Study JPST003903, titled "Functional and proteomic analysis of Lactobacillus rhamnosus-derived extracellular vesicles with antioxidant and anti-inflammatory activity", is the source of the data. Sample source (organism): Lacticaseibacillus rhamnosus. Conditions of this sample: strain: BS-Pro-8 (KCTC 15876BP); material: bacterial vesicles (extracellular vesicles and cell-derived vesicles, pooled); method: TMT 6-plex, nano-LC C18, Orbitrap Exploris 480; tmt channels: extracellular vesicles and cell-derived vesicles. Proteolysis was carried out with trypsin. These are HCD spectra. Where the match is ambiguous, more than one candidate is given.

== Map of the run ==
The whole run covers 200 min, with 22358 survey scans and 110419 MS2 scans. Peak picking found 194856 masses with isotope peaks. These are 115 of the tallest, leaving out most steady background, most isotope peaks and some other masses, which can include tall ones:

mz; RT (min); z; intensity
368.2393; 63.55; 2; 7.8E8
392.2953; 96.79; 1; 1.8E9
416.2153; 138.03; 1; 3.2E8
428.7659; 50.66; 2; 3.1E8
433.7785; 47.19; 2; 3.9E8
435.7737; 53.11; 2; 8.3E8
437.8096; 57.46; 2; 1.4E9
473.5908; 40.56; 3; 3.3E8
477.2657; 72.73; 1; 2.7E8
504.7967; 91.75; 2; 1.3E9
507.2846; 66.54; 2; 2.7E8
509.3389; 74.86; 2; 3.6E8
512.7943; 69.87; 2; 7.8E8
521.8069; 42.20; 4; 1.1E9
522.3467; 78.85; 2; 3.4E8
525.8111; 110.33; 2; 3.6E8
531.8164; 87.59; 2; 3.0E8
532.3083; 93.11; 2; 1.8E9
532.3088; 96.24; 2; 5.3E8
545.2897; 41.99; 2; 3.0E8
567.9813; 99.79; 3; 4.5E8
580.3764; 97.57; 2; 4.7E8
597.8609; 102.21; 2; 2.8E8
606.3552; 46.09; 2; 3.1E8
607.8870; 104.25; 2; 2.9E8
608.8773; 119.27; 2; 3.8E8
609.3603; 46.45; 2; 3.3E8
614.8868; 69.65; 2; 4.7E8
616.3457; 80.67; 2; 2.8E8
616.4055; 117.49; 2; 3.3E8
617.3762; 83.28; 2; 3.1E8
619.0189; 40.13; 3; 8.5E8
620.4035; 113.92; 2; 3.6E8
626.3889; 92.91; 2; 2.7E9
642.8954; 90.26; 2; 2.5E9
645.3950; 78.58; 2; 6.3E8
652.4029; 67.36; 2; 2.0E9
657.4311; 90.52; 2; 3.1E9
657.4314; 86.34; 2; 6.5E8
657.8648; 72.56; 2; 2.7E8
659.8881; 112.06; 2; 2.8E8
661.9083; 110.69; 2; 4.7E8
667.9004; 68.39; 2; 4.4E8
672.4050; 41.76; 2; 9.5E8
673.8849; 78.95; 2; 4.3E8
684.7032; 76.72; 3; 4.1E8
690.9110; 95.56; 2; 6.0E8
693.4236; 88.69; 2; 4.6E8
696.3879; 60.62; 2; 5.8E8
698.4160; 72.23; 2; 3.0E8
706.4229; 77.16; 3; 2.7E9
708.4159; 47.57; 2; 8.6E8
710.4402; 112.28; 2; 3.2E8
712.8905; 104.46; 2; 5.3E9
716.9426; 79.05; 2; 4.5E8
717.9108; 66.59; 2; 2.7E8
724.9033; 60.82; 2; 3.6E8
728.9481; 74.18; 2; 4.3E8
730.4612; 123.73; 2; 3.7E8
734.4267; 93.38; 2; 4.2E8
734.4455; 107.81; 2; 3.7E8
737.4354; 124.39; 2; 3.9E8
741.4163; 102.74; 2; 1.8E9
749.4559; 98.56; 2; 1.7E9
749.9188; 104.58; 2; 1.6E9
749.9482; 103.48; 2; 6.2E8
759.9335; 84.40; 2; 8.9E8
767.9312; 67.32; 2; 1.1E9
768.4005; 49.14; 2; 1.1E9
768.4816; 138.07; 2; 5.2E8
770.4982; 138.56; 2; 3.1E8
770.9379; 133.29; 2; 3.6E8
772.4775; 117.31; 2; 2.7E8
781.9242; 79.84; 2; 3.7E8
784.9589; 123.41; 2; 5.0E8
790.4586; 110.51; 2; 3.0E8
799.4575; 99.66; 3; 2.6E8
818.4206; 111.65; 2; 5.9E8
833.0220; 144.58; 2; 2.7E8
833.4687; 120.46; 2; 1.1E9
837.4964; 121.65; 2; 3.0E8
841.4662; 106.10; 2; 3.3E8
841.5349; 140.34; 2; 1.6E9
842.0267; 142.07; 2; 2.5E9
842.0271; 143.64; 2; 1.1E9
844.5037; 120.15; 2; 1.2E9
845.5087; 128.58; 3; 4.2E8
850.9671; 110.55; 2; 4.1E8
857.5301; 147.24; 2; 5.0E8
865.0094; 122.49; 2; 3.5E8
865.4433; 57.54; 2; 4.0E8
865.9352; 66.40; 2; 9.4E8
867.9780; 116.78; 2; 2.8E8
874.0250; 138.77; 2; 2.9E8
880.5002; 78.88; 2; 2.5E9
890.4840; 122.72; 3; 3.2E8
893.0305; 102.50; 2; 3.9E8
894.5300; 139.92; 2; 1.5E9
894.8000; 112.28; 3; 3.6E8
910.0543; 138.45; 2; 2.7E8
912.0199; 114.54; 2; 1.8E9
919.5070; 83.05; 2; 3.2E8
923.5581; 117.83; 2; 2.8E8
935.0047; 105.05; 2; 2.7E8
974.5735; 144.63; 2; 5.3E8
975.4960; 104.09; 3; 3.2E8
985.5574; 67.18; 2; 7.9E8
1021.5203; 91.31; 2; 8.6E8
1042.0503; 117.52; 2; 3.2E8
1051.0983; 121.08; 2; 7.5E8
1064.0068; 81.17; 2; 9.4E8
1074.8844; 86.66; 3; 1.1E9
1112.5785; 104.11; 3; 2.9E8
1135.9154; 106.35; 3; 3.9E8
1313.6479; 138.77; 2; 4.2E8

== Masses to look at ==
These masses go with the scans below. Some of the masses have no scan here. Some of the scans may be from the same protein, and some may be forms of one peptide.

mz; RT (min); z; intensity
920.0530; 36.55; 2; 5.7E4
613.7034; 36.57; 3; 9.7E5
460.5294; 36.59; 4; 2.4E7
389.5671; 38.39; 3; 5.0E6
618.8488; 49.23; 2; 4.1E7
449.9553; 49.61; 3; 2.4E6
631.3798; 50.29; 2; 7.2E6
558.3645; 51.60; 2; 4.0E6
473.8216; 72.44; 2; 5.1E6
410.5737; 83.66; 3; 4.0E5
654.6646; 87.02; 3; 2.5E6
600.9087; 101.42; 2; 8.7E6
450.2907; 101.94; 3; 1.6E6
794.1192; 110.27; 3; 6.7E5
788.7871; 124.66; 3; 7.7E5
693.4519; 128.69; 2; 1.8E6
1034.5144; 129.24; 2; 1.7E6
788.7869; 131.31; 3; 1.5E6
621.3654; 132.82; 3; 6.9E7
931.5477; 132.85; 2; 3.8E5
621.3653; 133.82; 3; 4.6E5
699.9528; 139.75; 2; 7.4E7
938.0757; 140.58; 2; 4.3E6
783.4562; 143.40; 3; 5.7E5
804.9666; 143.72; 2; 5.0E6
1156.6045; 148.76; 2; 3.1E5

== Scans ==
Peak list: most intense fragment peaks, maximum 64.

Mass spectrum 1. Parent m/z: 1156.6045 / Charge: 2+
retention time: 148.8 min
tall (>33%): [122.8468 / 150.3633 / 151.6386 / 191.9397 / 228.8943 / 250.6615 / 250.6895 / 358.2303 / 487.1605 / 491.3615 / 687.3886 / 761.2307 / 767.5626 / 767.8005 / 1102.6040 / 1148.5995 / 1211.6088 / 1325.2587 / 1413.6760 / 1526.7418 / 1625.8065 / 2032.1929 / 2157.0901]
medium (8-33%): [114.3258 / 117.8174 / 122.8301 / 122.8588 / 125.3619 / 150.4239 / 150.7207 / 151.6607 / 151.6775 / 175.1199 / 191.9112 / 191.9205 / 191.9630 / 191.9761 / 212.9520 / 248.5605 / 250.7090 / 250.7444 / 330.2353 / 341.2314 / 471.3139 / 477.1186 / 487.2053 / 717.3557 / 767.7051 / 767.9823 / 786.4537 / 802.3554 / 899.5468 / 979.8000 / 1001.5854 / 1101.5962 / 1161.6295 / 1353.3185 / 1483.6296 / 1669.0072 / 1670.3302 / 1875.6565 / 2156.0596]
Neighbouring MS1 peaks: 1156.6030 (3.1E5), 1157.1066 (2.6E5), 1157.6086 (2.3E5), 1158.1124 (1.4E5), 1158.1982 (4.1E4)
Candidates:
  (tmt)-QLTDVLSDLYFAPTEQSR (fairly confident, 90%)
Source protein: UDP-N-acetylglucosamine 2-epimerase (non-hydrolyzing) (CYJ91_08835, A0AAP8J1K7)
Peak annotations: 175.1199 y1; 717.3557 y6; 1211.6088 y10; 1413.6760 y12; 1526.7418 y13; 1625.8065 y14; 358.2303 b1; 471.3139 b2; 687.3886 b4; 786.4537 b5; 899.5468 b6; 1101.5962 b8; 330.2353 a1

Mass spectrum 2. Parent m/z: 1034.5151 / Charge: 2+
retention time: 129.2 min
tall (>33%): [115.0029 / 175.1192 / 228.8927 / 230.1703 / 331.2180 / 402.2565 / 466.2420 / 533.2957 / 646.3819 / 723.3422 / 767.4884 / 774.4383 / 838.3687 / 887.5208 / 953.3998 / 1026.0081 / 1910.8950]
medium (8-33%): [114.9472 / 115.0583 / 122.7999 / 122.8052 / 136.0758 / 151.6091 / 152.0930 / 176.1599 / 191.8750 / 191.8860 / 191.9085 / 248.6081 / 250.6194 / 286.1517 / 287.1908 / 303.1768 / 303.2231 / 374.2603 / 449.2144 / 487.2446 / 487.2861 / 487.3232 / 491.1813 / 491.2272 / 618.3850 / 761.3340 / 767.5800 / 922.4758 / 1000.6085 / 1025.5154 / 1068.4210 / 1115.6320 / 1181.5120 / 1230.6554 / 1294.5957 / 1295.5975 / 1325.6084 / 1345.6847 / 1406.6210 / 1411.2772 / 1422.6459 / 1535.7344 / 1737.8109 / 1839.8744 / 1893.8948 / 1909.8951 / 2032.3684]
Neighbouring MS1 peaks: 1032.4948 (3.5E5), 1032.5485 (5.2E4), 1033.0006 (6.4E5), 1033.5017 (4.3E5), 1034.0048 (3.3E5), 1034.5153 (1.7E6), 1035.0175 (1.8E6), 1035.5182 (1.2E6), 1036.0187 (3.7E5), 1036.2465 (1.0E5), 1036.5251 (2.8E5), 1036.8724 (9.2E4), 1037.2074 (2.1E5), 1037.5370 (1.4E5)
Candidates:
  (tmt)-TAMLQLLDDDQEYQR (confident, 99%)
Source protein: UDP-N-acetylglucosamine 2-epimerase (non-hydrolyzing) (CYJ91_08835, A0AAP8J1K7)
Peak annotations: 175.1192 y1; 303.1768 y2; 466.2420 y3; 723.3422 y5; 838.3687 y6; 953.3998 y7; 1068.4210 y8; 1181.5120 y9; 1294.5957 y10; 1422.6459 y11; 1535.7344 y12; 1737.8109 y14; 331.2180 b1; 402.2565 b2; 533.2957 b3; 646.3819 b4; 774.4383 b5; 887.5208 b6; 1000.6085 b7; 1115.6320 b8; 1230.6554 b9; 1345.6847 b10; 1893.8948 b14; 286.1517 y2-NH3; 449.2144 y3-NH3; 303.2231 a1; 374.2603 a2; 618.3850 a4; 1025.5154 precursor-H2O++; 1026.0081 precursor-NH3++; 136.0758 Y immonium; 230.1703 cleaved tag; 1295.5975 y10 isotope

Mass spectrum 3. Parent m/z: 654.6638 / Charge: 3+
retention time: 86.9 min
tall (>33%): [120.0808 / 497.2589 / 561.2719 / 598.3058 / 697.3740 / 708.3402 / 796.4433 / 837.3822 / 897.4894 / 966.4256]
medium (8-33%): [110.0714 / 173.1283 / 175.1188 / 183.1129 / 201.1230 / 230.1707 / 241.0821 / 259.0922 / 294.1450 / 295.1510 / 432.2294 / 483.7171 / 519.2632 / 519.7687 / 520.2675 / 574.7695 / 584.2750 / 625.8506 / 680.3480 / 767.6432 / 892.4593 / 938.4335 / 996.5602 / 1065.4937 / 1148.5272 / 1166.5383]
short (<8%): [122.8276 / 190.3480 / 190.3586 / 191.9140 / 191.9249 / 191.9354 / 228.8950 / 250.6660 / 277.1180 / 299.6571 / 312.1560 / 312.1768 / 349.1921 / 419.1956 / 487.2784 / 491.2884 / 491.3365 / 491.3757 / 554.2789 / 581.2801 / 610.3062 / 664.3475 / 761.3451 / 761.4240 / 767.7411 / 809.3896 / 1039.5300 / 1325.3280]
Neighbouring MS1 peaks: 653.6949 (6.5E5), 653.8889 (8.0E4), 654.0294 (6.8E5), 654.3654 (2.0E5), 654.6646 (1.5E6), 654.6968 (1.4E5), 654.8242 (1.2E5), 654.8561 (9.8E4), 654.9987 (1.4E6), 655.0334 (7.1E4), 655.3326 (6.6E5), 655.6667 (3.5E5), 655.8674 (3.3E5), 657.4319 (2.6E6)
Candidates:
  (tmt)-SDEFEEVTVVTGQHR (confident, 99%)
Source protein: UDP-N-acetylglucosamine 2-epimerase (non-hydrolyzing) (CYJ91_08835, A0AAP8J1K7)
Peak annotations: 175.1188 y1; 312.1768 y2; 497.2589 y4; 598.3058 y5; 299.6571 y5++; 697.3740 y6; 349.1921 y6++; 796.4433 y7; 897.4894 y8; 996.5602 y9; 432.2294 b2; 561.2719 b3; 708.3402 b4; 837.3822 b5; 966.4256 b6; 1065.4937 b7; 1166.5383 b8; 295.1510 y2-NH3; 581.2801 y5-NH3; 680.3480 y6-NH3; 1148.5272 b8-H2O; 809.3896 a5; 938.4335 a6; 173.1283 internal-VT-CO; 183.1129 internal-VT-H2O; 201.1230 internal-VT; 241.0821 internal-EE-H2O; 259.0922 internal-EE; 277.1180 internal-EF; 110.0714 H immonium; 120.0808 F immonium; 230.1707 cleaved tag

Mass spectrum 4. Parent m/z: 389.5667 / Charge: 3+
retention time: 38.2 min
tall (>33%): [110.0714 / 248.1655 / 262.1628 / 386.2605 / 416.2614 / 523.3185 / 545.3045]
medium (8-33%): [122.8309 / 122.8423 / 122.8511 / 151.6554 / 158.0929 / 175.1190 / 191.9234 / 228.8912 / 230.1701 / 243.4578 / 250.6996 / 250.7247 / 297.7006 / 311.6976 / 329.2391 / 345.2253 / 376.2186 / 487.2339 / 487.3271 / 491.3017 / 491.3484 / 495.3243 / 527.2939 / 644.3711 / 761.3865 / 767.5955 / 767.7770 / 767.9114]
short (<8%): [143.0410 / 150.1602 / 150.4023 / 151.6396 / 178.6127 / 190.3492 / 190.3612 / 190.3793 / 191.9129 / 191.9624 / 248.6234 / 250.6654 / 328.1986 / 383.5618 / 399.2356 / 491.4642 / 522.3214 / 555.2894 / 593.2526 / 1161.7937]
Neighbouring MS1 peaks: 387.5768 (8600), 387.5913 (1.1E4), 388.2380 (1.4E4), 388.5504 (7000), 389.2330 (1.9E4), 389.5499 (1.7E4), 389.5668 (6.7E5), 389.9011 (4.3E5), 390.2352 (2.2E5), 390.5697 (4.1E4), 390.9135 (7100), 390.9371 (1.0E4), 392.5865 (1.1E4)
Candidates:
  (tmt)-VGHVEAGLR (confident, 99%)
Source protein: UDP-N-acetylglucosamine 2-epimerase (non-hydrolyzing) (CYJ91_08835, A0AAP8J1K7)
Peak annotations: 175.1190 y1; 345.2253 y3; 416.2614 y4; 545.3045 y5; 644.3711 y6; 329.2391 b1; 386.2605 b2; 523.3185 b3; 262.1628 b3++; 311.6976 b4++; 376.2186 b5++; 158.0929 y1-NH3; 328.1986 y3-NH3; 399.2356 y4-NH3; 527.2939 y5-H2O; 495.3243 a3; 383.5618 precursor-H2O+++; 110.0714 H immonium; 230.1701 cleaved tag

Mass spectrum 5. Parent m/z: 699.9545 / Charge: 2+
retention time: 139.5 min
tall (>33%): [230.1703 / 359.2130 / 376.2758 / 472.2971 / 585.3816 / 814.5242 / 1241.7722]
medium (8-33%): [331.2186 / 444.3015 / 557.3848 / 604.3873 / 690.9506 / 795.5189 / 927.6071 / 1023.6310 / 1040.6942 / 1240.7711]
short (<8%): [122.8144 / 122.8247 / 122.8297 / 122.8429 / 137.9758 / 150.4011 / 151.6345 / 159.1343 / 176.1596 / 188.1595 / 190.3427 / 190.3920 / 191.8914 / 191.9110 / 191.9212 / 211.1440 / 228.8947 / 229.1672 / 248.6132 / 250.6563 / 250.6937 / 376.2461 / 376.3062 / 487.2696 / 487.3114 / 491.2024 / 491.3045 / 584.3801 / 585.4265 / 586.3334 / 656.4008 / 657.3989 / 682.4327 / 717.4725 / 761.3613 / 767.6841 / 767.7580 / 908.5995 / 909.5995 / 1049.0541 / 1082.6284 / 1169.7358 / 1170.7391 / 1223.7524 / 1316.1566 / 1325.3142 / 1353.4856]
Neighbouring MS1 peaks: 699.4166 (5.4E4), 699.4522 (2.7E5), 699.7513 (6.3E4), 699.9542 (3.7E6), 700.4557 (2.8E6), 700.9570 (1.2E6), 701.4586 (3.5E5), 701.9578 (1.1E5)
Candidates:
  (tmt)-ELLPLLDK(tmt) (confident, 98%)
Source protein: 6-phosphogluconate dehydrogenase, decarboxylating (gndA, A0A2A5L6Z9)
Peak annotations: 376.2758 y1; 491.3045 y2; 604.3873 y3; 717.4725 y4; 814.5242 y5; 927.6071 y6; 1040.6942 y7; 359.2130 b1; 472.2971 b2; 585.3816 b3; 682.4327 b4; 795.5189 b5; 908.5995 b6; 1023.6310 b7; 909.5995 y6-H2O; 331.2186 a1; 444.3015 a2; 557.3848 a3; 690.9506 precursor-H2O++; 211.1440 internal-LP; 230.1703 cleaved tag

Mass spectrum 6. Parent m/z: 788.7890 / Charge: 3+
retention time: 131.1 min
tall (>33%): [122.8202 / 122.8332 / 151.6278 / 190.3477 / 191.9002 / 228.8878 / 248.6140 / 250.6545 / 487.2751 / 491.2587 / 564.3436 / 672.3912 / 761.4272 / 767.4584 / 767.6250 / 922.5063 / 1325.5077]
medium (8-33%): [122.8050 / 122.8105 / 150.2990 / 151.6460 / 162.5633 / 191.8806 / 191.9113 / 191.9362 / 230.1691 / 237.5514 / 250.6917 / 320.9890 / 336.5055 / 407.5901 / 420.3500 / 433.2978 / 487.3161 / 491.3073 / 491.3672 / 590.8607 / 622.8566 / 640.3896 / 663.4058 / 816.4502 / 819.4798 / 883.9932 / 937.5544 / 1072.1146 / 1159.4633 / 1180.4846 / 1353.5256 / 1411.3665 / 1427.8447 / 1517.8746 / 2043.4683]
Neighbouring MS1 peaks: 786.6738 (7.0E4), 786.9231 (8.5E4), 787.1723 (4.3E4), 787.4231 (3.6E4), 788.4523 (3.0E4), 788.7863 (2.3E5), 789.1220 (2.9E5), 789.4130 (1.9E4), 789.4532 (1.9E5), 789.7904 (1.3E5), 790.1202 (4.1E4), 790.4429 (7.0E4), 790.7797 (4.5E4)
Candidates:
  (tmt)-M(ox)DK(tmt)PQIGVVGMAVMGK(tmt) (fairly confident, 90%)
Source protein: 6-phosphogluconate dehydrogenase, decarboxylating (gndA, A0A2A5L6Z9)
Peak annotations: 433.2978 y2; 564.3436 y3; 663.4058 y4; 922.5063 y7; 622.8566 b7++; 672.3912 b8++; 767.4584 precursor-CH4SO+++; 230.1691 cleaved tag

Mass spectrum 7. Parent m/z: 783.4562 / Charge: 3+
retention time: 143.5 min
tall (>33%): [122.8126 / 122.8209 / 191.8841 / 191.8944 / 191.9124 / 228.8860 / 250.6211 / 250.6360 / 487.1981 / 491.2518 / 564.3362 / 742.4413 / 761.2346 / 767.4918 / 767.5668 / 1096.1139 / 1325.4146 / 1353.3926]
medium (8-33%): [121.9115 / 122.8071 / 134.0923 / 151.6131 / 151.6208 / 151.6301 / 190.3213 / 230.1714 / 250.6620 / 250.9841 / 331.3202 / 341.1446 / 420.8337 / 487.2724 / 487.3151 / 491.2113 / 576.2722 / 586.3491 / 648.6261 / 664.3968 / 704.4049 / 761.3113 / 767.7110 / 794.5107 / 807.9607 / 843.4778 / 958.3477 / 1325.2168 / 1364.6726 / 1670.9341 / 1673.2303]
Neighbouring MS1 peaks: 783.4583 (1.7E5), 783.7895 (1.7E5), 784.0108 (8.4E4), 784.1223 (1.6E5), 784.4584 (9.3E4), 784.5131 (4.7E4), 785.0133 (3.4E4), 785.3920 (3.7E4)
Candidates:
  (tmt)-MDK(tmt)PQIGVVGMAVMGK(tmt) (fairly confident, 90%)
Source protein: 6-phosphogluconate dehydrogenase, decarboxylating (gndA, A0A2A5L6Z9)
Peak annotations: 564.3362 y3; 586.3491 b6++; 664.3968 b8++; 742.4413 b10++; 807.9607 b11++; 843.4778 b12++; 230.1714 cleaved tag

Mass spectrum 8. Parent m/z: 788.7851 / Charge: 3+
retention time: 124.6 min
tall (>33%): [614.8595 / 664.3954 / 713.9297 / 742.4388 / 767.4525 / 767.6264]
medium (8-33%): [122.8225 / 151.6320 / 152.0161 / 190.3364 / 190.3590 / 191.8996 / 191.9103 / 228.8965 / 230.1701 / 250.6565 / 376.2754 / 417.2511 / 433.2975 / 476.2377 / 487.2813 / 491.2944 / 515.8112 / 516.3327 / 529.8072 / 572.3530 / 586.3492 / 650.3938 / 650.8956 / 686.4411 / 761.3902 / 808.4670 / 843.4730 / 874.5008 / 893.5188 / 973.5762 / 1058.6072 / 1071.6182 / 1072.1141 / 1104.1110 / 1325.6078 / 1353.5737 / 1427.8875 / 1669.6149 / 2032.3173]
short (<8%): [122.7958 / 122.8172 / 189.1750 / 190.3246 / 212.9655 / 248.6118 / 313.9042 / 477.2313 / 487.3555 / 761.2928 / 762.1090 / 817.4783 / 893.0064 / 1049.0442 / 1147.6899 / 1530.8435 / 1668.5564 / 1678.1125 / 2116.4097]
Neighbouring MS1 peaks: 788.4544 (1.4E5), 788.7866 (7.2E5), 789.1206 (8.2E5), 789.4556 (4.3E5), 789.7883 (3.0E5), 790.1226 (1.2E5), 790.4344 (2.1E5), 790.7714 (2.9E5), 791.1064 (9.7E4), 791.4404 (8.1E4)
Relative to scan 7, the neutral mass is about 15.99 Da heavier. Shared peaks include scan 7's b6++, b8++, b10++ and b12++.
Candidates:
  (tmt)-MDK(tmt)PQIGVVGMAVM(ox)GK(tmt) (fairly confident, 95%)
Source protein: 6-phosphogluconate dehydrogenase, decarboxylating (gndA, A0A2A5L6Z9)
Peak annotations: 376.2754 y1; 433.2975 y2; 476.2377 b2; 417.2511 b3++; 1058.6072 b5; 529.8072 b5++; 586.3492 b6++; 614.8595 b7++; 664.3954 b8++; 713.9297 b9++; 742.4388 b10++; 843.4730 b12++; 893.0064 b13++; 516.3327 y3-CH4SO; 686.4411 y5-CH4SO; 817.4783 y6-CH4SO; 874.5008 y7-CH4SO; 973.5762 y8-CH4SO; 767.4525 precursor-CH4SO+++; 230.1701 cleaved tag

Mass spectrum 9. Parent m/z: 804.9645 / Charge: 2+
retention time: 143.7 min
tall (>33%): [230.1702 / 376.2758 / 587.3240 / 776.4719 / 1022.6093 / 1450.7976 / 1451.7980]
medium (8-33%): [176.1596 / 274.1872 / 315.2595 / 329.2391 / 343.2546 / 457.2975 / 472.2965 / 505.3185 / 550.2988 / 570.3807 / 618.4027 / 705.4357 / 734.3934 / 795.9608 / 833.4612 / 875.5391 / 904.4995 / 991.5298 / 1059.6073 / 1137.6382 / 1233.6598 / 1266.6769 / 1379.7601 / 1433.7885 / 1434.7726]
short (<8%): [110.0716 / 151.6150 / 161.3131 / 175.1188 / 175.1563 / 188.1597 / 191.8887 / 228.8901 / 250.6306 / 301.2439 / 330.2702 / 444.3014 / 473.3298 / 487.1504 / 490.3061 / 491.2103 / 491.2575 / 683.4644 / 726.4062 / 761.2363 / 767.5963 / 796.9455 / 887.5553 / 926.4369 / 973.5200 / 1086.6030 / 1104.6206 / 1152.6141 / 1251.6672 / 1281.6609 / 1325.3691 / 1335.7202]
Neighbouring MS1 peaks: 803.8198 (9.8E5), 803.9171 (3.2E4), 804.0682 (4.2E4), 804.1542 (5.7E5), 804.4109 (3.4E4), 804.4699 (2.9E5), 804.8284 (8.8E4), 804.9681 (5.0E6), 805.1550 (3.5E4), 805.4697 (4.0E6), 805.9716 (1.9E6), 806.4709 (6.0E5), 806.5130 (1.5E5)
Candidates:
  (tmt)-IEDFVASLEK(tmt) (confident, 99%)
Source protein: 6-phosphogluconate dehydrogenase, decarboxylating (gndA, A0A2A5L6Z9)
Peak annotations: 376.2758 y1; 505.3185 y2; 618.4027 y3; 705.4357 y4; 776.4719 y5; 875.5391 y6; 1022.6093 y7; 1137.6382 y8; 1266.6769 y9; 343.2546 b1; 472.2965 b2; 587.3240 b3; 734.3934 b4; 833.4612 b5; 904.4995 b6; 991.5298 b7; 1104.6206 b8; 1233.6598 b9; 973.5200 b7-H2O; 1086.6030 b8-H2O; 315.2595 a1; 444.3014 a2; 795.9608 precursor-H2O++; 491.2103 internal-EDFV; 230.1702 cleaved tag

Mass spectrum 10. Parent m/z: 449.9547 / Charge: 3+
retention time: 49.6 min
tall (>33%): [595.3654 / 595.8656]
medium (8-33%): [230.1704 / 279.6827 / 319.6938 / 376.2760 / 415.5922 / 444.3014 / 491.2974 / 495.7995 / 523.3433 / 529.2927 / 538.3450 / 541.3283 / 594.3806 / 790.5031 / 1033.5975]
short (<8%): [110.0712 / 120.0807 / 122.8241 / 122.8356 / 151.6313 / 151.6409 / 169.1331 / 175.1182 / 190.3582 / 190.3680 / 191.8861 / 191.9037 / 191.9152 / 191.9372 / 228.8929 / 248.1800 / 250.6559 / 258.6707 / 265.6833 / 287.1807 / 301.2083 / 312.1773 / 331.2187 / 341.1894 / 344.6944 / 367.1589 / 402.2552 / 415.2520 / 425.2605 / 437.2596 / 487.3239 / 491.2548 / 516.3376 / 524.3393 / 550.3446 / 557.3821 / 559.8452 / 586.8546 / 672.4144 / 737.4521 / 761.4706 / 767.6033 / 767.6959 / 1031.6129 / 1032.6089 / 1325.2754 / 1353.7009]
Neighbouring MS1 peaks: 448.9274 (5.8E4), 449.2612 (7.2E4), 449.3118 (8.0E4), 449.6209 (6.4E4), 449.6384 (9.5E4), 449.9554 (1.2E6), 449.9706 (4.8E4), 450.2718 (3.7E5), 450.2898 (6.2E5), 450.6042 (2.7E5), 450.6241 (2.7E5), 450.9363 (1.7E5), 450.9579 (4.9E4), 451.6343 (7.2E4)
Candidates:
  (tmt)-ATRPVAFK(tmt) (confident, 99%)
Source protein: UDP-N-acetylglucosamine 2-epimerase (non-hydrolyzing) (CYJ91_08835, A0AAP8J1K7)
Peak annotations: 376.2760 y1; 523.3433 y2; 594.3806 y3; 790.5031 y5; 301.2083 b1; 402.2552 b2; 279.6827 b3++; 541.3283 b3-NH3; 319.6938 b4-NH3++; 737.4521 b5-NH3; 120.0807 F immonium; 230.1704 cleaved tag

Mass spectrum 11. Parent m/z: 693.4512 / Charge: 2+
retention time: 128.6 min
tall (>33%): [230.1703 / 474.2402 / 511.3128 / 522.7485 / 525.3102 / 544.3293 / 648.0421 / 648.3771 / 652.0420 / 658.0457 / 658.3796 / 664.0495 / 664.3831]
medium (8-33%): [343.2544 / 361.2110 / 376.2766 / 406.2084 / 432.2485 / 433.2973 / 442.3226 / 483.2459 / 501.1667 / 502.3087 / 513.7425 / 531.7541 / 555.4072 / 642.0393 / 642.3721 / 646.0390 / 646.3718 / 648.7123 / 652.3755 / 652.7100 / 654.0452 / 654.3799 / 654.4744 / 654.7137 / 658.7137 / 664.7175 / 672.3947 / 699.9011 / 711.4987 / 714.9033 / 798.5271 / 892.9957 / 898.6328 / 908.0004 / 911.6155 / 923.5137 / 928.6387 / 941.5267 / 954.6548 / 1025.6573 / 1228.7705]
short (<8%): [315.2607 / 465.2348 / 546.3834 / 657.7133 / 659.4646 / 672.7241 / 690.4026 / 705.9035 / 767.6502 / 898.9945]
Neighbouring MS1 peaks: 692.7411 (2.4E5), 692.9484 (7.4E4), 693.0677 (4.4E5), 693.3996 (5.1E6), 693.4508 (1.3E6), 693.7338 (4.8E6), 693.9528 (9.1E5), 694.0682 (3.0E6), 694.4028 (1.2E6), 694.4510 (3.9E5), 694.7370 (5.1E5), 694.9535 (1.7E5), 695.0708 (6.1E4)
Candidates:
  (tmt)-MAPVVLGLK(tmt) (fairly confident, 90%)
Source protein: UDP-N-acetylglucosamine 2-epimerase (non-hydrolyzing) (CYJ91_08835, A0AAP8J1K7)
Peak annotations: 376.2766 y1; 546.3834 y3; 659.4646 y4; 954.6548 y7; 361.2110 b1; 432.2485 b2; 230.1703 cleaved tag

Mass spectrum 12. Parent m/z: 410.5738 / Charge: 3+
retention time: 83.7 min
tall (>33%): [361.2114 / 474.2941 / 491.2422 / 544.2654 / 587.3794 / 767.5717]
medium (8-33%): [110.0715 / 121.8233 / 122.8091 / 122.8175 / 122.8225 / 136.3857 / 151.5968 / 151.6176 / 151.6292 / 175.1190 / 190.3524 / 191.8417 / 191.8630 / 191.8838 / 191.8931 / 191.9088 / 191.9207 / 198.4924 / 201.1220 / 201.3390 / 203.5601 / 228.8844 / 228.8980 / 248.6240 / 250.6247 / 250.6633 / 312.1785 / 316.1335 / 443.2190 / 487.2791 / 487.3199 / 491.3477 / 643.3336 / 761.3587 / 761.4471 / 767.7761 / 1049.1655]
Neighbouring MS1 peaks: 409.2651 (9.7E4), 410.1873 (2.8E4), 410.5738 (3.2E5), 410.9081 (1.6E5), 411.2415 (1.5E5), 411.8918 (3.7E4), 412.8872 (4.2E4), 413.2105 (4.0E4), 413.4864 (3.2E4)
Candidates:
  (tmt)-MILVTMHR (confident, 98%)
Source protein: UDP-N-acetylglucosamine 2-epimerase (non-hydrolyzing) (CYJ91_08835, A0AAP8J1K7)
Peak annotations: 175.1190 y1; 312.1785 y2; 443.2190 y3; 544.2654 y4; 643.3336 y5; 361.2114 b1; 474.2941 b2; 587.3794 b3; 110.0715 H immonium

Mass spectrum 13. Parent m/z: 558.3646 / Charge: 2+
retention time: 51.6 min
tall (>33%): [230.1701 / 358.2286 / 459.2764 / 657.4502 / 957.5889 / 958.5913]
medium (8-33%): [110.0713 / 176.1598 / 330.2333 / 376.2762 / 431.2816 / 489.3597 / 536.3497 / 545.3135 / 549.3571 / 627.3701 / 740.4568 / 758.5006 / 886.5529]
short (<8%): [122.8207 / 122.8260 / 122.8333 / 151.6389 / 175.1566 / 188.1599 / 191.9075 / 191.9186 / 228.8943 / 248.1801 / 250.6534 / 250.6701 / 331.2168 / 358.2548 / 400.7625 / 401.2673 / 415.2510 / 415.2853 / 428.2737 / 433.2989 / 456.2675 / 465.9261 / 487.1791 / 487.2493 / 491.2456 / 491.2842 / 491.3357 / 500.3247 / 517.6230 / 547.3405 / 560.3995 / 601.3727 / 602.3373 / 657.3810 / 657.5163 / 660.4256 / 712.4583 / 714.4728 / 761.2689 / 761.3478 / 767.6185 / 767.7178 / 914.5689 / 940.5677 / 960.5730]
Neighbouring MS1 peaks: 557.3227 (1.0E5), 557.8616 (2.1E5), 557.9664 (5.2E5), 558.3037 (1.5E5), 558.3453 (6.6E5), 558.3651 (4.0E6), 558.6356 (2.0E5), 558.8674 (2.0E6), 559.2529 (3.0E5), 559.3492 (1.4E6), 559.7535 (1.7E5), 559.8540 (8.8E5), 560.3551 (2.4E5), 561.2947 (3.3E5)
Candidates:
  (tmt)-ATGPALK(tmt) (fairly confident, 95%)
Source protein: FtsX-like permease family protein (LRLFYP97_02164, A0A6N3AHJ6)
Peak annotations: 376.2762 y1; 489.3597 y2; 560.3995 y3; 657.4502 y4; 714.4728 y5; 459.2764 b3; 627.3701 b5; 740.4568 b6; 431.2816 a3; 712.4583 a6; 549.3571 precursor-H2O++; 230.1701 cleaved tag

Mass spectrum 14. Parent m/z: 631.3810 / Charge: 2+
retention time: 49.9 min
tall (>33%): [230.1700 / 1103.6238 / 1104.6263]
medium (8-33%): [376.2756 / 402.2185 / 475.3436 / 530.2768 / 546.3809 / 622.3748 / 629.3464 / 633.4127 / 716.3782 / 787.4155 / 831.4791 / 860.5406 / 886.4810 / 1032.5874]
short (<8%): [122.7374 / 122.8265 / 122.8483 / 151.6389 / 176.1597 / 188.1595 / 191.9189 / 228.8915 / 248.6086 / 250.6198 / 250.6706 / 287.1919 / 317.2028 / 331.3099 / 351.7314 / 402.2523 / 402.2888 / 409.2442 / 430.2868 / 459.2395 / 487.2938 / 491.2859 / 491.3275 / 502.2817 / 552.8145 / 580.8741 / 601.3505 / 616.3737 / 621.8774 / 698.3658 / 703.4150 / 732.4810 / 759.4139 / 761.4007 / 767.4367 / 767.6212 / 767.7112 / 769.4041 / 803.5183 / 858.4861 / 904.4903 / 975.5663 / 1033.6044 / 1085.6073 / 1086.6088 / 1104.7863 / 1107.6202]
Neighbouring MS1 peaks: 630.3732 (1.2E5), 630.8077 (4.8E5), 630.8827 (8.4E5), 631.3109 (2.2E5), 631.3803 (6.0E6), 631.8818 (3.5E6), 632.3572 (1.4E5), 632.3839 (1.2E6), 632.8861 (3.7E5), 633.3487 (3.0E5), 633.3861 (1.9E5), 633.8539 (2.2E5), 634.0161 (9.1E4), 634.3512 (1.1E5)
Candidates:
  (tmt)-GTQAEAVK(tmt) (doubtful, 35%)
  another sequence or form (leaning, 65%)
Source protein: FtsX-like permease family protein (LRLFYP97_02164, A0A6N3AHJ6), if the peptide is right
Peak annotations: 376.2756 y1; 475.3436 y2; 546.3809 y3; 975.5663 y7; 287.1919 b1; 716.3782 b5; 787.4155 b6; 886.4810 b7; 698.3658 b5-H2O; 769.4041 b6-H2O; 759.4139 a6; 858.4861 a7; 622.3748 precursor-H2O++; 230.1700 cleaved tag

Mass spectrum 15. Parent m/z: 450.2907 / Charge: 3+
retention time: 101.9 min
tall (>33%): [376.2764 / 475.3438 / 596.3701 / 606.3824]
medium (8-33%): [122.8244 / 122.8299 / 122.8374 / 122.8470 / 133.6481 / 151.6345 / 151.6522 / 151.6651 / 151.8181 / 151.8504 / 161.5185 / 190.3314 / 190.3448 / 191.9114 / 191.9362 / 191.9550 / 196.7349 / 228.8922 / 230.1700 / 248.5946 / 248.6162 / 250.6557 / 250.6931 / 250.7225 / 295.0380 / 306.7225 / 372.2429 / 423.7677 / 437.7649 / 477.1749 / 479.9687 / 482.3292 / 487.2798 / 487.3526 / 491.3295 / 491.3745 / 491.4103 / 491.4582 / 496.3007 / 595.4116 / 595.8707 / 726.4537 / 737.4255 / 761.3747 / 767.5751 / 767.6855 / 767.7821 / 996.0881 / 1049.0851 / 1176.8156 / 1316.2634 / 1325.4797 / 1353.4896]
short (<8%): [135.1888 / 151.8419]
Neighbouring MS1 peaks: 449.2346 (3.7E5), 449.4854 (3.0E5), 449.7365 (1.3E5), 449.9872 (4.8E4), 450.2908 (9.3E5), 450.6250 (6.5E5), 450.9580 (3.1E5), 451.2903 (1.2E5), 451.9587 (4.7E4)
Candidates:
  (tmt)-RIIMMVK(tmt) (fairly confident, 95%)
Source protein: 6-phosphogluconate dehydrogenase, decarboxylating (gndA, A0A2A5L6Z9)
Peak annotations: 376.2764 y1; 475.3438 y2; 606.3824 y3; 737.4255 y4; 306.7225 b3++; 372.2429 b4++; 437.7649 b5++; 482.3292 b2-NH3; 595.4116 b3-NH3; 726.4537 b4-NH3; 230.1700 cleaved tag

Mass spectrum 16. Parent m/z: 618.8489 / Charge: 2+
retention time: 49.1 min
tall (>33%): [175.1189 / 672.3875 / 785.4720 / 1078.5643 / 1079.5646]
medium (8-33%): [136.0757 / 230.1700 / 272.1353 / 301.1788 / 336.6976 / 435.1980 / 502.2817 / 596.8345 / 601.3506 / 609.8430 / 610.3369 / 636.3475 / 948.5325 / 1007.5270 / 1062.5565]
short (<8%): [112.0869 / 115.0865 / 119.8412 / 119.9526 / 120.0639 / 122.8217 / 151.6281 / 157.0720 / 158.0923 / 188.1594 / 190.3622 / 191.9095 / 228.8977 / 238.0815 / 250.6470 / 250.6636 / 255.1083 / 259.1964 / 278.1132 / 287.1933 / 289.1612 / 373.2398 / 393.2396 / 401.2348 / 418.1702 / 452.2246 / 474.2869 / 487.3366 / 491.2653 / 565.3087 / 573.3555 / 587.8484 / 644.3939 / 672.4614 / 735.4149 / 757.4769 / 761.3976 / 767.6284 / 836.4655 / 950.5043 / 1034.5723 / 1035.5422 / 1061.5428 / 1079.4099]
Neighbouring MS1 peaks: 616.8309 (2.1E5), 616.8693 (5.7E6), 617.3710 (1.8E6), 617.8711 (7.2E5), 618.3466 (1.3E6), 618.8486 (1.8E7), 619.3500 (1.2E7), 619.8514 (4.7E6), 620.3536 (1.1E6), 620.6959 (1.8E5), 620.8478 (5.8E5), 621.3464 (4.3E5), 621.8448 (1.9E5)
Candidates:
  (tmt)-GNTVAIYNR (confident, 99%)
Source protein: 6-phosphogluconate dehydrogenase, decarboxylating (gndA, A0A2A5L6Z9)
Peak annotations: 175.1189 y1; 289.1612 y2; 452.2246 y3; 565.3087 y4; 636.3475 y5; 735.4149 y6; 836.4655 y7; 950.5043 y8; 287.1933 b1; 401.2348 b2; 502.2817 b3; 601.3506 b4; 672.3875 b5; 785.4720 b6; 948.5325 b7; 158.0923 y1-NH3; 272.1353 y2-NH3; 435.1980 y3-NH3; 259.1964 a1; 373.2398 a2; 474.2869 a3; 573.3555 a4; 644.3939 a5; 757.4769 a6; 609.8430 precursor-H2O++; 610.3369 precursor-NH3++; 278.1132 internal-YN; 112.0869 R-NH3 immonium; 136.0757 Y immonium; 230.1700 cleaved tag

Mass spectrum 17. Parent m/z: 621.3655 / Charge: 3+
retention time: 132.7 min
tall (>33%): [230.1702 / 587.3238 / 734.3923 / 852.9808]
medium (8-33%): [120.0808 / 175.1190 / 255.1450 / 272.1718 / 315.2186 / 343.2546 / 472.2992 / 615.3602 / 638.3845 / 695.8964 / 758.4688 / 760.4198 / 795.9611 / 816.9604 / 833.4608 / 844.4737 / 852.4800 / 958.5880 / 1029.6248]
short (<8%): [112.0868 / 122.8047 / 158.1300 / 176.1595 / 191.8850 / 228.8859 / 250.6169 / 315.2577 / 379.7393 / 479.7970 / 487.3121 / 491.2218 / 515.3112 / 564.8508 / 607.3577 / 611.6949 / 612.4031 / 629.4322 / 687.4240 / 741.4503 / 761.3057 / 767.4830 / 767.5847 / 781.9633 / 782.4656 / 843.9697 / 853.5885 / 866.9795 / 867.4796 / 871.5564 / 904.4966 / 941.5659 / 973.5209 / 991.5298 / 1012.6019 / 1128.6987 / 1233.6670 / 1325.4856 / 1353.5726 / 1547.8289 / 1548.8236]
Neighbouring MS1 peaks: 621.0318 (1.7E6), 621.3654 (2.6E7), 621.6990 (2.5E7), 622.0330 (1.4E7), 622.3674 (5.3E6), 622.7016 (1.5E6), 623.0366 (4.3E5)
Relative to scan 9, the neutral mass is about 253.16 Da heavier. The peaks in common include that scan's b1, b2, b3, b4, b5, b6, b7 and b9. Shifted by that mass: scan 9's y1 to 629.4322 (y3 here), y2 to 758.4688 (y4 here), y3 to 871.5564 (y5 here), y4 to 958.5880 (y6 here), y5 to 1029.6248 (y7 here).
Candidates:
  (tmt)-IEDFVASLEK(tmt)PR (confident, 99%)
Source protein: 6-phosphogluconate dehydrogenase, decarboxylating (gndA, A0A2A5L6Z9)
Peak annotations: 175.1190 y1; 272.1718 y2; 629.4322 y3; 315.2186 y3++; 758.4688 y4; 379.7393 y4++; 871.5564 y5; 958.5880 y6; 479.7970 y6++; 1029.6248 y7; 515.3112 y7++; 1128.6987 y8; 564.8508 y8++; 638.3845 y9++; 695.8964 y10++; 760.4198 y11++; 343.2546 b1; 472.2992 b2; 587.3238 b3; 734.3923 b4; 833.4608 b5; 904.4966 b6; 991.5298 b7; 1233.6670 b9; 795.9611 b10++; 255.1450 y2-NH3; 612.4031 y3-NH3; 741.4503 y4-NH3; 941.5659 y6-NH3; 1012.6019 y7-NH3; 973.5209 b7-H2O; 315.2577 a1; 615.3602 precursor-H2O+++; 687.4240 internal-SLEK(tmt); 112.0868 R-NH3 immonium; 120.0808 F immonium; 230.1702 cleaved tag

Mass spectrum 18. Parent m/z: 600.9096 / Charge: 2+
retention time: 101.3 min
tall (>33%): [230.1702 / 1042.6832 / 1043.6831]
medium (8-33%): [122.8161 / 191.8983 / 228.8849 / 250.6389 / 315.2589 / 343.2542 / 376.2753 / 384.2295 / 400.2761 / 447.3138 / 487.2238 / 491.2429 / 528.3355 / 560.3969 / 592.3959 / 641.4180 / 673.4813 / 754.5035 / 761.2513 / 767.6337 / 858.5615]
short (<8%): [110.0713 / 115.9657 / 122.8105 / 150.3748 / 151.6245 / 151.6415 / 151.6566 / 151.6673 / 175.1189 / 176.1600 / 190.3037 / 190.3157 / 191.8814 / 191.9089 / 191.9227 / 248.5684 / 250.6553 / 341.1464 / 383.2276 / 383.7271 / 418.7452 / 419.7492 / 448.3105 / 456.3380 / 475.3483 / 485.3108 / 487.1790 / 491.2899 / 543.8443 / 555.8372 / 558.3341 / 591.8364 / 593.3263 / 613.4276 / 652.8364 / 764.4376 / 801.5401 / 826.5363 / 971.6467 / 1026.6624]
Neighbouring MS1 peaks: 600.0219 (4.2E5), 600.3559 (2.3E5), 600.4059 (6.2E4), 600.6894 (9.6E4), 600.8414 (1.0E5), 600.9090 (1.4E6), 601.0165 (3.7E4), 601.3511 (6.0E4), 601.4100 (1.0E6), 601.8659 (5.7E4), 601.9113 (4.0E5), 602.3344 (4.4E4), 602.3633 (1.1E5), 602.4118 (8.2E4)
Candidates:
  (tmt)-LGQIIAK(tmt) (confident, 99%)
Source protein: UDP-N-acetylglucosamine 2-epimerase (non-hydrolyzing) (CYJ91_08835, A0AAP8J1K7)
Peak annotations: 376.2753 y1; 447.3138 y2; 560.3969 y3; 673.4813 y4; 801.5401 y5; 858.5615 y6; 343.2542 b1; 400.2761 b2; 528.3355 b3; 641.4180 b4; 754.5035 b5; 315.2589 a1; 613.4276 a4; 592.3959 precursor-NH3++; 230.1702 cleaved tag

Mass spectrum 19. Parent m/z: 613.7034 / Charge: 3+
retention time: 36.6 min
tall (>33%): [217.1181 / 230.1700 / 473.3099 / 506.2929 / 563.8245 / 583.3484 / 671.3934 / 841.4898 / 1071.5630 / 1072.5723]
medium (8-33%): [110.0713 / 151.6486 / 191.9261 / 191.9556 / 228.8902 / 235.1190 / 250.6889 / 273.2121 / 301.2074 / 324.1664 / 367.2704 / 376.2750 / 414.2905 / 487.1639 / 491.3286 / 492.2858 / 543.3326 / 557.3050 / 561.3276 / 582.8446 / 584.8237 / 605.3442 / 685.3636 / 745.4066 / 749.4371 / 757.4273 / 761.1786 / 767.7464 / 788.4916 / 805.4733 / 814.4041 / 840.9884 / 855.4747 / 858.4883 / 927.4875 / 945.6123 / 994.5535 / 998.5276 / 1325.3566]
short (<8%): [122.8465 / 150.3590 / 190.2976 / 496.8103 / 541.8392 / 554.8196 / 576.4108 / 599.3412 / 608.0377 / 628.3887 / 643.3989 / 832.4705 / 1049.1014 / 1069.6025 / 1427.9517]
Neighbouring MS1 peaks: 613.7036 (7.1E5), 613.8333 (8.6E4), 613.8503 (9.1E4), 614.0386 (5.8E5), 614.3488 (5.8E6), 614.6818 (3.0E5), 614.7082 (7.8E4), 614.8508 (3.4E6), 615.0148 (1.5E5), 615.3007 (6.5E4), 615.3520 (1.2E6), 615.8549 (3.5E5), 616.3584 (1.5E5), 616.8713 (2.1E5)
Candidates:
  (tmt)-AVVEEHPDK(tmt)K(tmt) (fairly confident, 90%)
Source protein: 6-phosphogluconate dehydrogenase, decarboxylating (gndA, A0A2A5L6Z9)
Peak annotations: 376.2750 y1; 367.2704 y2++; 945.6123 y4; 473.3099 y4++; 541.8392 y5++; 301.2074 b1; 628.3887 b4; 757.4273 b5; 273.2121 a1; 110.0713 H immonium; 230.1700 cleaved tag

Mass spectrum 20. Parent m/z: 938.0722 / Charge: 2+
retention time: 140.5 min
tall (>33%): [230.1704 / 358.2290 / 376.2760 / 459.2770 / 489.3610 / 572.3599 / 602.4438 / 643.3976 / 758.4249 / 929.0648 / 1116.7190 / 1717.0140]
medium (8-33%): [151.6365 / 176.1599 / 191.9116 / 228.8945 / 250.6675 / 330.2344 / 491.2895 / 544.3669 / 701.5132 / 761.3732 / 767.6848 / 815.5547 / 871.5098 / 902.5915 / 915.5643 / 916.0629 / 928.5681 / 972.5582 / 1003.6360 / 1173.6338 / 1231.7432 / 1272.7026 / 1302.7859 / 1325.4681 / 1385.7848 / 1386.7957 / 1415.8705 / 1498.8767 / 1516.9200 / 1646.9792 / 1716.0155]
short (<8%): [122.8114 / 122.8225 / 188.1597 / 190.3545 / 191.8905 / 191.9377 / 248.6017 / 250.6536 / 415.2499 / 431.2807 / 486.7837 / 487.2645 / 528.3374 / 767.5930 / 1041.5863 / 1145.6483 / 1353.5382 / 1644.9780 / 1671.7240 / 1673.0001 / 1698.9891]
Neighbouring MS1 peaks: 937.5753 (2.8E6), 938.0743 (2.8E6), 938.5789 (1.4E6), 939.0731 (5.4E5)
Candidates:
  (tmt)-QTLADITSNVLLK(tmt) picked at isotope +1 (confident, 99%)
Source protein: UDP-N-acetylglucosamine 2-epimerase (non-hydrolyzing) (CYJ91_08835, A0AAP8J1K7)
Peak annotations: 376.2760 y1; 489.3610 y2; 602.4438 y3; 701.5132 y4; 815.5547 y5; 902.5915 y6; 1003.6360 y7; 1116.7190 y8; 1231.7432 y9; 1302.7859 y10; 1415.8705 y11; 1516.9200 y12; 358.2290 b1; 459.2770 b2; 572.3599 b3; 643.3976 b4; 758.4249 b5; 871.5098 b6; 972.5582 b7; 1173.6338 b9; 1272.7026 b10; 1385.7848 b11; 1498.8767 b12; 1041.5863 b8-H2O; 330.2344 a1; 431.2807 a2; 544.3669 a3; 928.5681 precursor-H2O++; 929.0648 precursor-NH3++; 230.1704 cleaved tag; 1386.7957 b11 isotope

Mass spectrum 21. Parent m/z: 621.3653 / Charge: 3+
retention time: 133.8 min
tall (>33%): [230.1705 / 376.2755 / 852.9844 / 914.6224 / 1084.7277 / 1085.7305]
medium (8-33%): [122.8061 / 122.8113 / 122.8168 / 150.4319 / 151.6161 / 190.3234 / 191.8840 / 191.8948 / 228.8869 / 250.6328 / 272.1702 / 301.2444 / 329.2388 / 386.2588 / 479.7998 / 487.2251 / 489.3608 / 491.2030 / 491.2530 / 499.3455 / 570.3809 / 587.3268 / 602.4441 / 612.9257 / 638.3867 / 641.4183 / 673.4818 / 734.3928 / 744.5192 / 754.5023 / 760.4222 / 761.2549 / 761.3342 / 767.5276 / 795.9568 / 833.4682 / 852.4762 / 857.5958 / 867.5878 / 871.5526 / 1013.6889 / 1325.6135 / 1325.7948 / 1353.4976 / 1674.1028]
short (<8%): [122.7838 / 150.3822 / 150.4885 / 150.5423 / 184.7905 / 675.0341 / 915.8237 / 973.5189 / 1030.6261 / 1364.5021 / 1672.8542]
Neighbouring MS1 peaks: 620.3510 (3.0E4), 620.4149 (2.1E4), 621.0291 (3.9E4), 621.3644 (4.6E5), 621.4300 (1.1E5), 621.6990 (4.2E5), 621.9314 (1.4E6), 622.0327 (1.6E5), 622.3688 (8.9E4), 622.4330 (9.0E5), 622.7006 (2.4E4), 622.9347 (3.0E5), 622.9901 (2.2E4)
The same precursor as scan 17. Recurring here: scan 17's b4, b5, b10++, y2, y5, y6++, y9++ and y11++.
Candidates:
  (tmt)-IEDFVASLEK(tmt)PR (fairly confident, 90%)
Source protein: 6-phosphogluconate dehydrogenase, decarboxylating (gndA, A0A2A5L6Z9)
Peak annotations: 272.1702 y2; 871.5526 y5; 479.7998 y6++; 638.3867 y9++; 760.4222 y11++; 587.3268 b3; 734.3928 b4; 833.4682 b5; 795.9568 b10++; 973.5189 b7-H2O; 230.1705 cleaved tag
Another precursor seems to contribute: (tmt)-VGLAAILK(tmt)/2 at m/z 621.93, with 376.2755 y1; 386.2588 b2; 489.3608 y2; 499.3455 b3; 570.3809 b4; 602.4441 y3; 641.4183 b5; 673.4818 y4; 744.5192 y5; 754.5023 b6; 867.5878 b7; 914.6224 y7

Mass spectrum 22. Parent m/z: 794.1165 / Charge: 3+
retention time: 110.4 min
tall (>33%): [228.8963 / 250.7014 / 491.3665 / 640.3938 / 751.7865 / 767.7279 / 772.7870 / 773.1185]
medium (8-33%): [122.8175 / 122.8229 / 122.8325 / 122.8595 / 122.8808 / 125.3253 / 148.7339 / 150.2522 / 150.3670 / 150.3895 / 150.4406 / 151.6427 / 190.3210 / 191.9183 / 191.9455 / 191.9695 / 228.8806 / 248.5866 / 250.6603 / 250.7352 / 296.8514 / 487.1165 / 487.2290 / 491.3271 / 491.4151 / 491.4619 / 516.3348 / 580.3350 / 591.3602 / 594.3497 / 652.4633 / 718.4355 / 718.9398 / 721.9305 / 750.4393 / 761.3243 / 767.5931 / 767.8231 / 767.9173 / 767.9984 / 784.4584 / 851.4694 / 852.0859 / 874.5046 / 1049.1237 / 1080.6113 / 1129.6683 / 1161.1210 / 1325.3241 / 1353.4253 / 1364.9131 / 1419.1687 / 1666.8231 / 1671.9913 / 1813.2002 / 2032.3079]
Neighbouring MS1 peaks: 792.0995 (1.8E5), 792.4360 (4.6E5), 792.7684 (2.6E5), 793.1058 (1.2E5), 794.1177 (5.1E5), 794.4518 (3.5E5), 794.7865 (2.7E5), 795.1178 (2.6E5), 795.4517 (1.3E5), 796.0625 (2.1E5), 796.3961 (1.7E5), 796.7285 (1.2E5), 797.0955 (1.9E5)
Against scan 8, the neutral mass is about 15.99 Da heavier. Shifted by that mass, divided by the ion's charge: that scan's b6++ to 594.3497, b9++ to 721.9305, b12++ to 851.4694.
Candidates:
  (tmt)-M(ox)DK(tmt)PQIGVVGMAVM(ox)GK(tmt) (fairly confident, 90%)
Source protein: 6-phosphogluconate dehydrogenase, decarboxylating (gndA, A0A2A5L6Z9)
Peak annotations: 580.3350 y3; 750.4393 y5; 594.3497 b6++; 721.9305 b9++; 851.4694 b12++; 516.3348 y3-CH4SO; 874.5046 y7-CH4SO; 1129.6683 y10-CH4SO; 772.7870 precursor-CH4SO+++; 773.1185 precursor-CH4SO+++ isotope

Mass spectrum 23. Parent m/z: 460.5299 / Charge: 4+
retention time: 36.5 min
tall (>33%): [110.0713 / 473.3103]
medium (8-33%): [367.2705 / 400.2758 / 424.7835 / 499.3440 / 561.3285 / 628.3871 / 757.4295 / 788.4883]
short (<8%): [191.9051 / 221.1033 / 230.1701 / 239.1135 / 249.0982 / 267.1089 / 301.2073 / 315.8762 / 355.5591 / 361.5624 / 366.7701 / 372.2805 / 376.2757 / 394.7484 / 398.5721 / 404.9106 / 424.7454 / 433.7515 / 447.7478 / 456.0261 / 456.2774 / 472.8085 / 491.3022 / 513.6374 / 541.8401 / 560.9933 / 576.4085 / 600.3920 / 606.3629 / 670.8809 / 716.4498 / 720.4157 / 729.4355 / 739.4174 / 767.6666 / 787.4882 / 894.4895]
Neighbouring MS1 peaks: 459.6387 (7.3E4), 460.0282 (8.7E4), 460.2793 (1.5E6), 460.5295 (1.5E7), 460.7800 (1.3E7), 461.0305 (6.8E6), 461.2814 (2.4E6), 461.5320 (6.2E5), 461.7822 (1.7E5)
The same neutral mass as scan 19, in a different charge state and at about the same time. Recurring here: that scan's b1, b4, b5, y1, y2++, y4++ and y5++.
Candidates:
  (tmt)-AVVEEHPDK(tmt)K(tmt) (confident, 99%)
Source protein: 6-phosphogluconate dehydrogenase, decarboxylating (gndA, A0A2A5L6Z9)
Peak annotations: 376.2757 y1; 367.2705 y2++; 424.7835 y3++; 473.3103 y4++; 315.8762 y4+++; 541.8401 y5++; 361.5624 y5+++; 606.3629 y6++; 670.8809 y7++; 720.4157 y8++; 513.6374 y9+++; 301.2073 b1; 400.2758 b2; 499.3440 b3; 628.3871 b4; 757.4295 b5; 894.4895 b6; 447.7478 b6++; 739.4174 b5-H2O; 372.2805 a2; 600.3920 a4; 729.4355 a5; 456.0261 precursor-H2O++++; 456.2774 precursor-NH3++++; 239.1135 internal-EH-CO; 249.0982 internal-EH-H2O; 267.1089 internal-EH; 110.0713 H immonium; 230.1701 cleaved tag

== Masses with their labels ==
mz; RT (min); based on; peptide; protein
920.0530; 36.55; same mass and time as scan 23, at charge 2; (tmt)-AVVEEHPDK(tmt)K(tmt); gndA
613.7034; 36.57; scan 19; (tmt)-AVVEEHPDK(tmt)K(tmt); gndA
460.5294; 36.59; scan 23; (tmt)-AVVEEHPDK(tmt)K(tmt); gndA
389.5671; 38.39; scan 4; (tmt)-VGHVEAGLR; UDP-N-acetylglucosamine 2-epimerase (non-hydrolyzing) (A0AAP8J1K7)
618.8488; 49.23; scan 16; (tmt)-GNTVAIYNR; gndA
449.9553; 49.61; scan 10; (tmt)-ATRPVAFK(tmt); UDP-N-acetylglucosamine 2-epimerase (non-hydrolyzing) (A0AAP8J1K7)
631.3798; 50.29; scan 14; (tmt)-GTQAEAVK(tmt) (only a guess); FtsX-like permease family protein (A0A6N3AHJ6), if the peptide is right
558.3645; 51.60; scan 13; (tmt)-ATGPALK(tmt); FtsX-like permease family protein (A0A6N3AHJ6)
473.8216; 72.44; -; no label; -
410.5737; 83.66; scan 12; (tmt)-MILVTMHR; UDP-N-acetylglucosamine 2-epimerase (non-hydrolyzing) (A0AAP8J1K7)
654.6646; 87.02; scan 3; (tmt)-SDEFEEVTVVTGQHR; UDP-N-acetylglucosamine 2-epimerase (non-hydrolyzing) (A0AAP8J1K7)
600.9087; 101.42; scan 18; (tmt)-LGQIIAK(tmt); UDP-N-acetylglucosamine 2-epimerase (non-hydrolyzing) (A0AAP8J1K7)
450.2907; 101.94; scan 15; (tmt)-RIIMMVK(tmt); gndA
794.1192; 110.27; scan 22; (tmt)-M(ox)DK(tmt)PQIGVVGMAVM(ox)GK(tmt); gndA
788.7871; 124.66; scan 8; (tmt)-MDK(tmt)PQIGVVGMAVM(ox)GK(tmt); gndA
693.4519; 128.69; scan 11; (tmt)-MAPVVLGLK(tmt); UDP-N-acetylglucosamine 2-epimerase (non-hydrolyzing) (A0AAP8J1K7)
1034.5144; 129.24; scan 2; (tmt)-TAMLQLLDDDQEYQR; UDP-N-acetylglucosamine 2-epimerase (non-hydrolyzing) (A0AAP8J1K7)
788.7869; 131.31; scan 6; (tmt)-M(ox)DK(tmt)PQIGVVGMAVMGK(tmt); gndA
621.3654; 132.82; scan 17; (tmt)-IEDFVASLEK(tmt)PR; gndA
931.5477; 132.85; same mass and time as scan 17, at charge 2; (tmt)-IEDFVASLEK(tmt)PR; gndA
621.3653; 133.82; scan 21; (tmt)-IEDFVASLEK(tmt)PR; gndA
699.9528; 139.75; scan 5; (tmt)-ELLPLLDK(tmt); gndA
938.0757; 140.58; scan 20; (tmt)-QTLADITSNVLLK(tmt) picked at isotope +1; UDP-N-acetylglucosamine 2-epimerase (non-hydrolyzing) (A0AAP8J1K7)
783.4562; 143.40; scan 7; (tmt)-MDK(tmt)PQIGVVGMAVMGK(tmt); gndA
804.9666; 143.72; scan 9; (tmt)-IEDFVASLEK(tmt); gndA
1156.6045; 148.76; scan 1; (tmt)-QLTDVLSDLYFAPTEQSR; UDP-N-acetylglucosamine 2-epimerase (non-hydrolyzing) (A0AAP8J1K7)

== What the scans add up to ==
- Scans 1, 2, 3, 4, 10, 11, 12, 18 and 20: 9 peptides of UDP-N-acetylglucosamine 2-epimerase (non-hydrolyzing) (CYJ91_08835, A0AAP8J1K7). These scans cover residues 19-27, 30-44, 69-88, 117-125, 140-157, 203-210, 330-344 and 373-380 of its 380 residues.
- Scans 5, 6, 7, 8, 9, 15, 16, 17, 19, 21, 22 and 23: 7 peptides of 6-phosphogluconate dehydrogenase, decarboxylating (gndA, A0A2A5L6Z9). These scans cover residues 1-16, 26-34, 41-50, 57-75 and 86-93 of its 472 residues.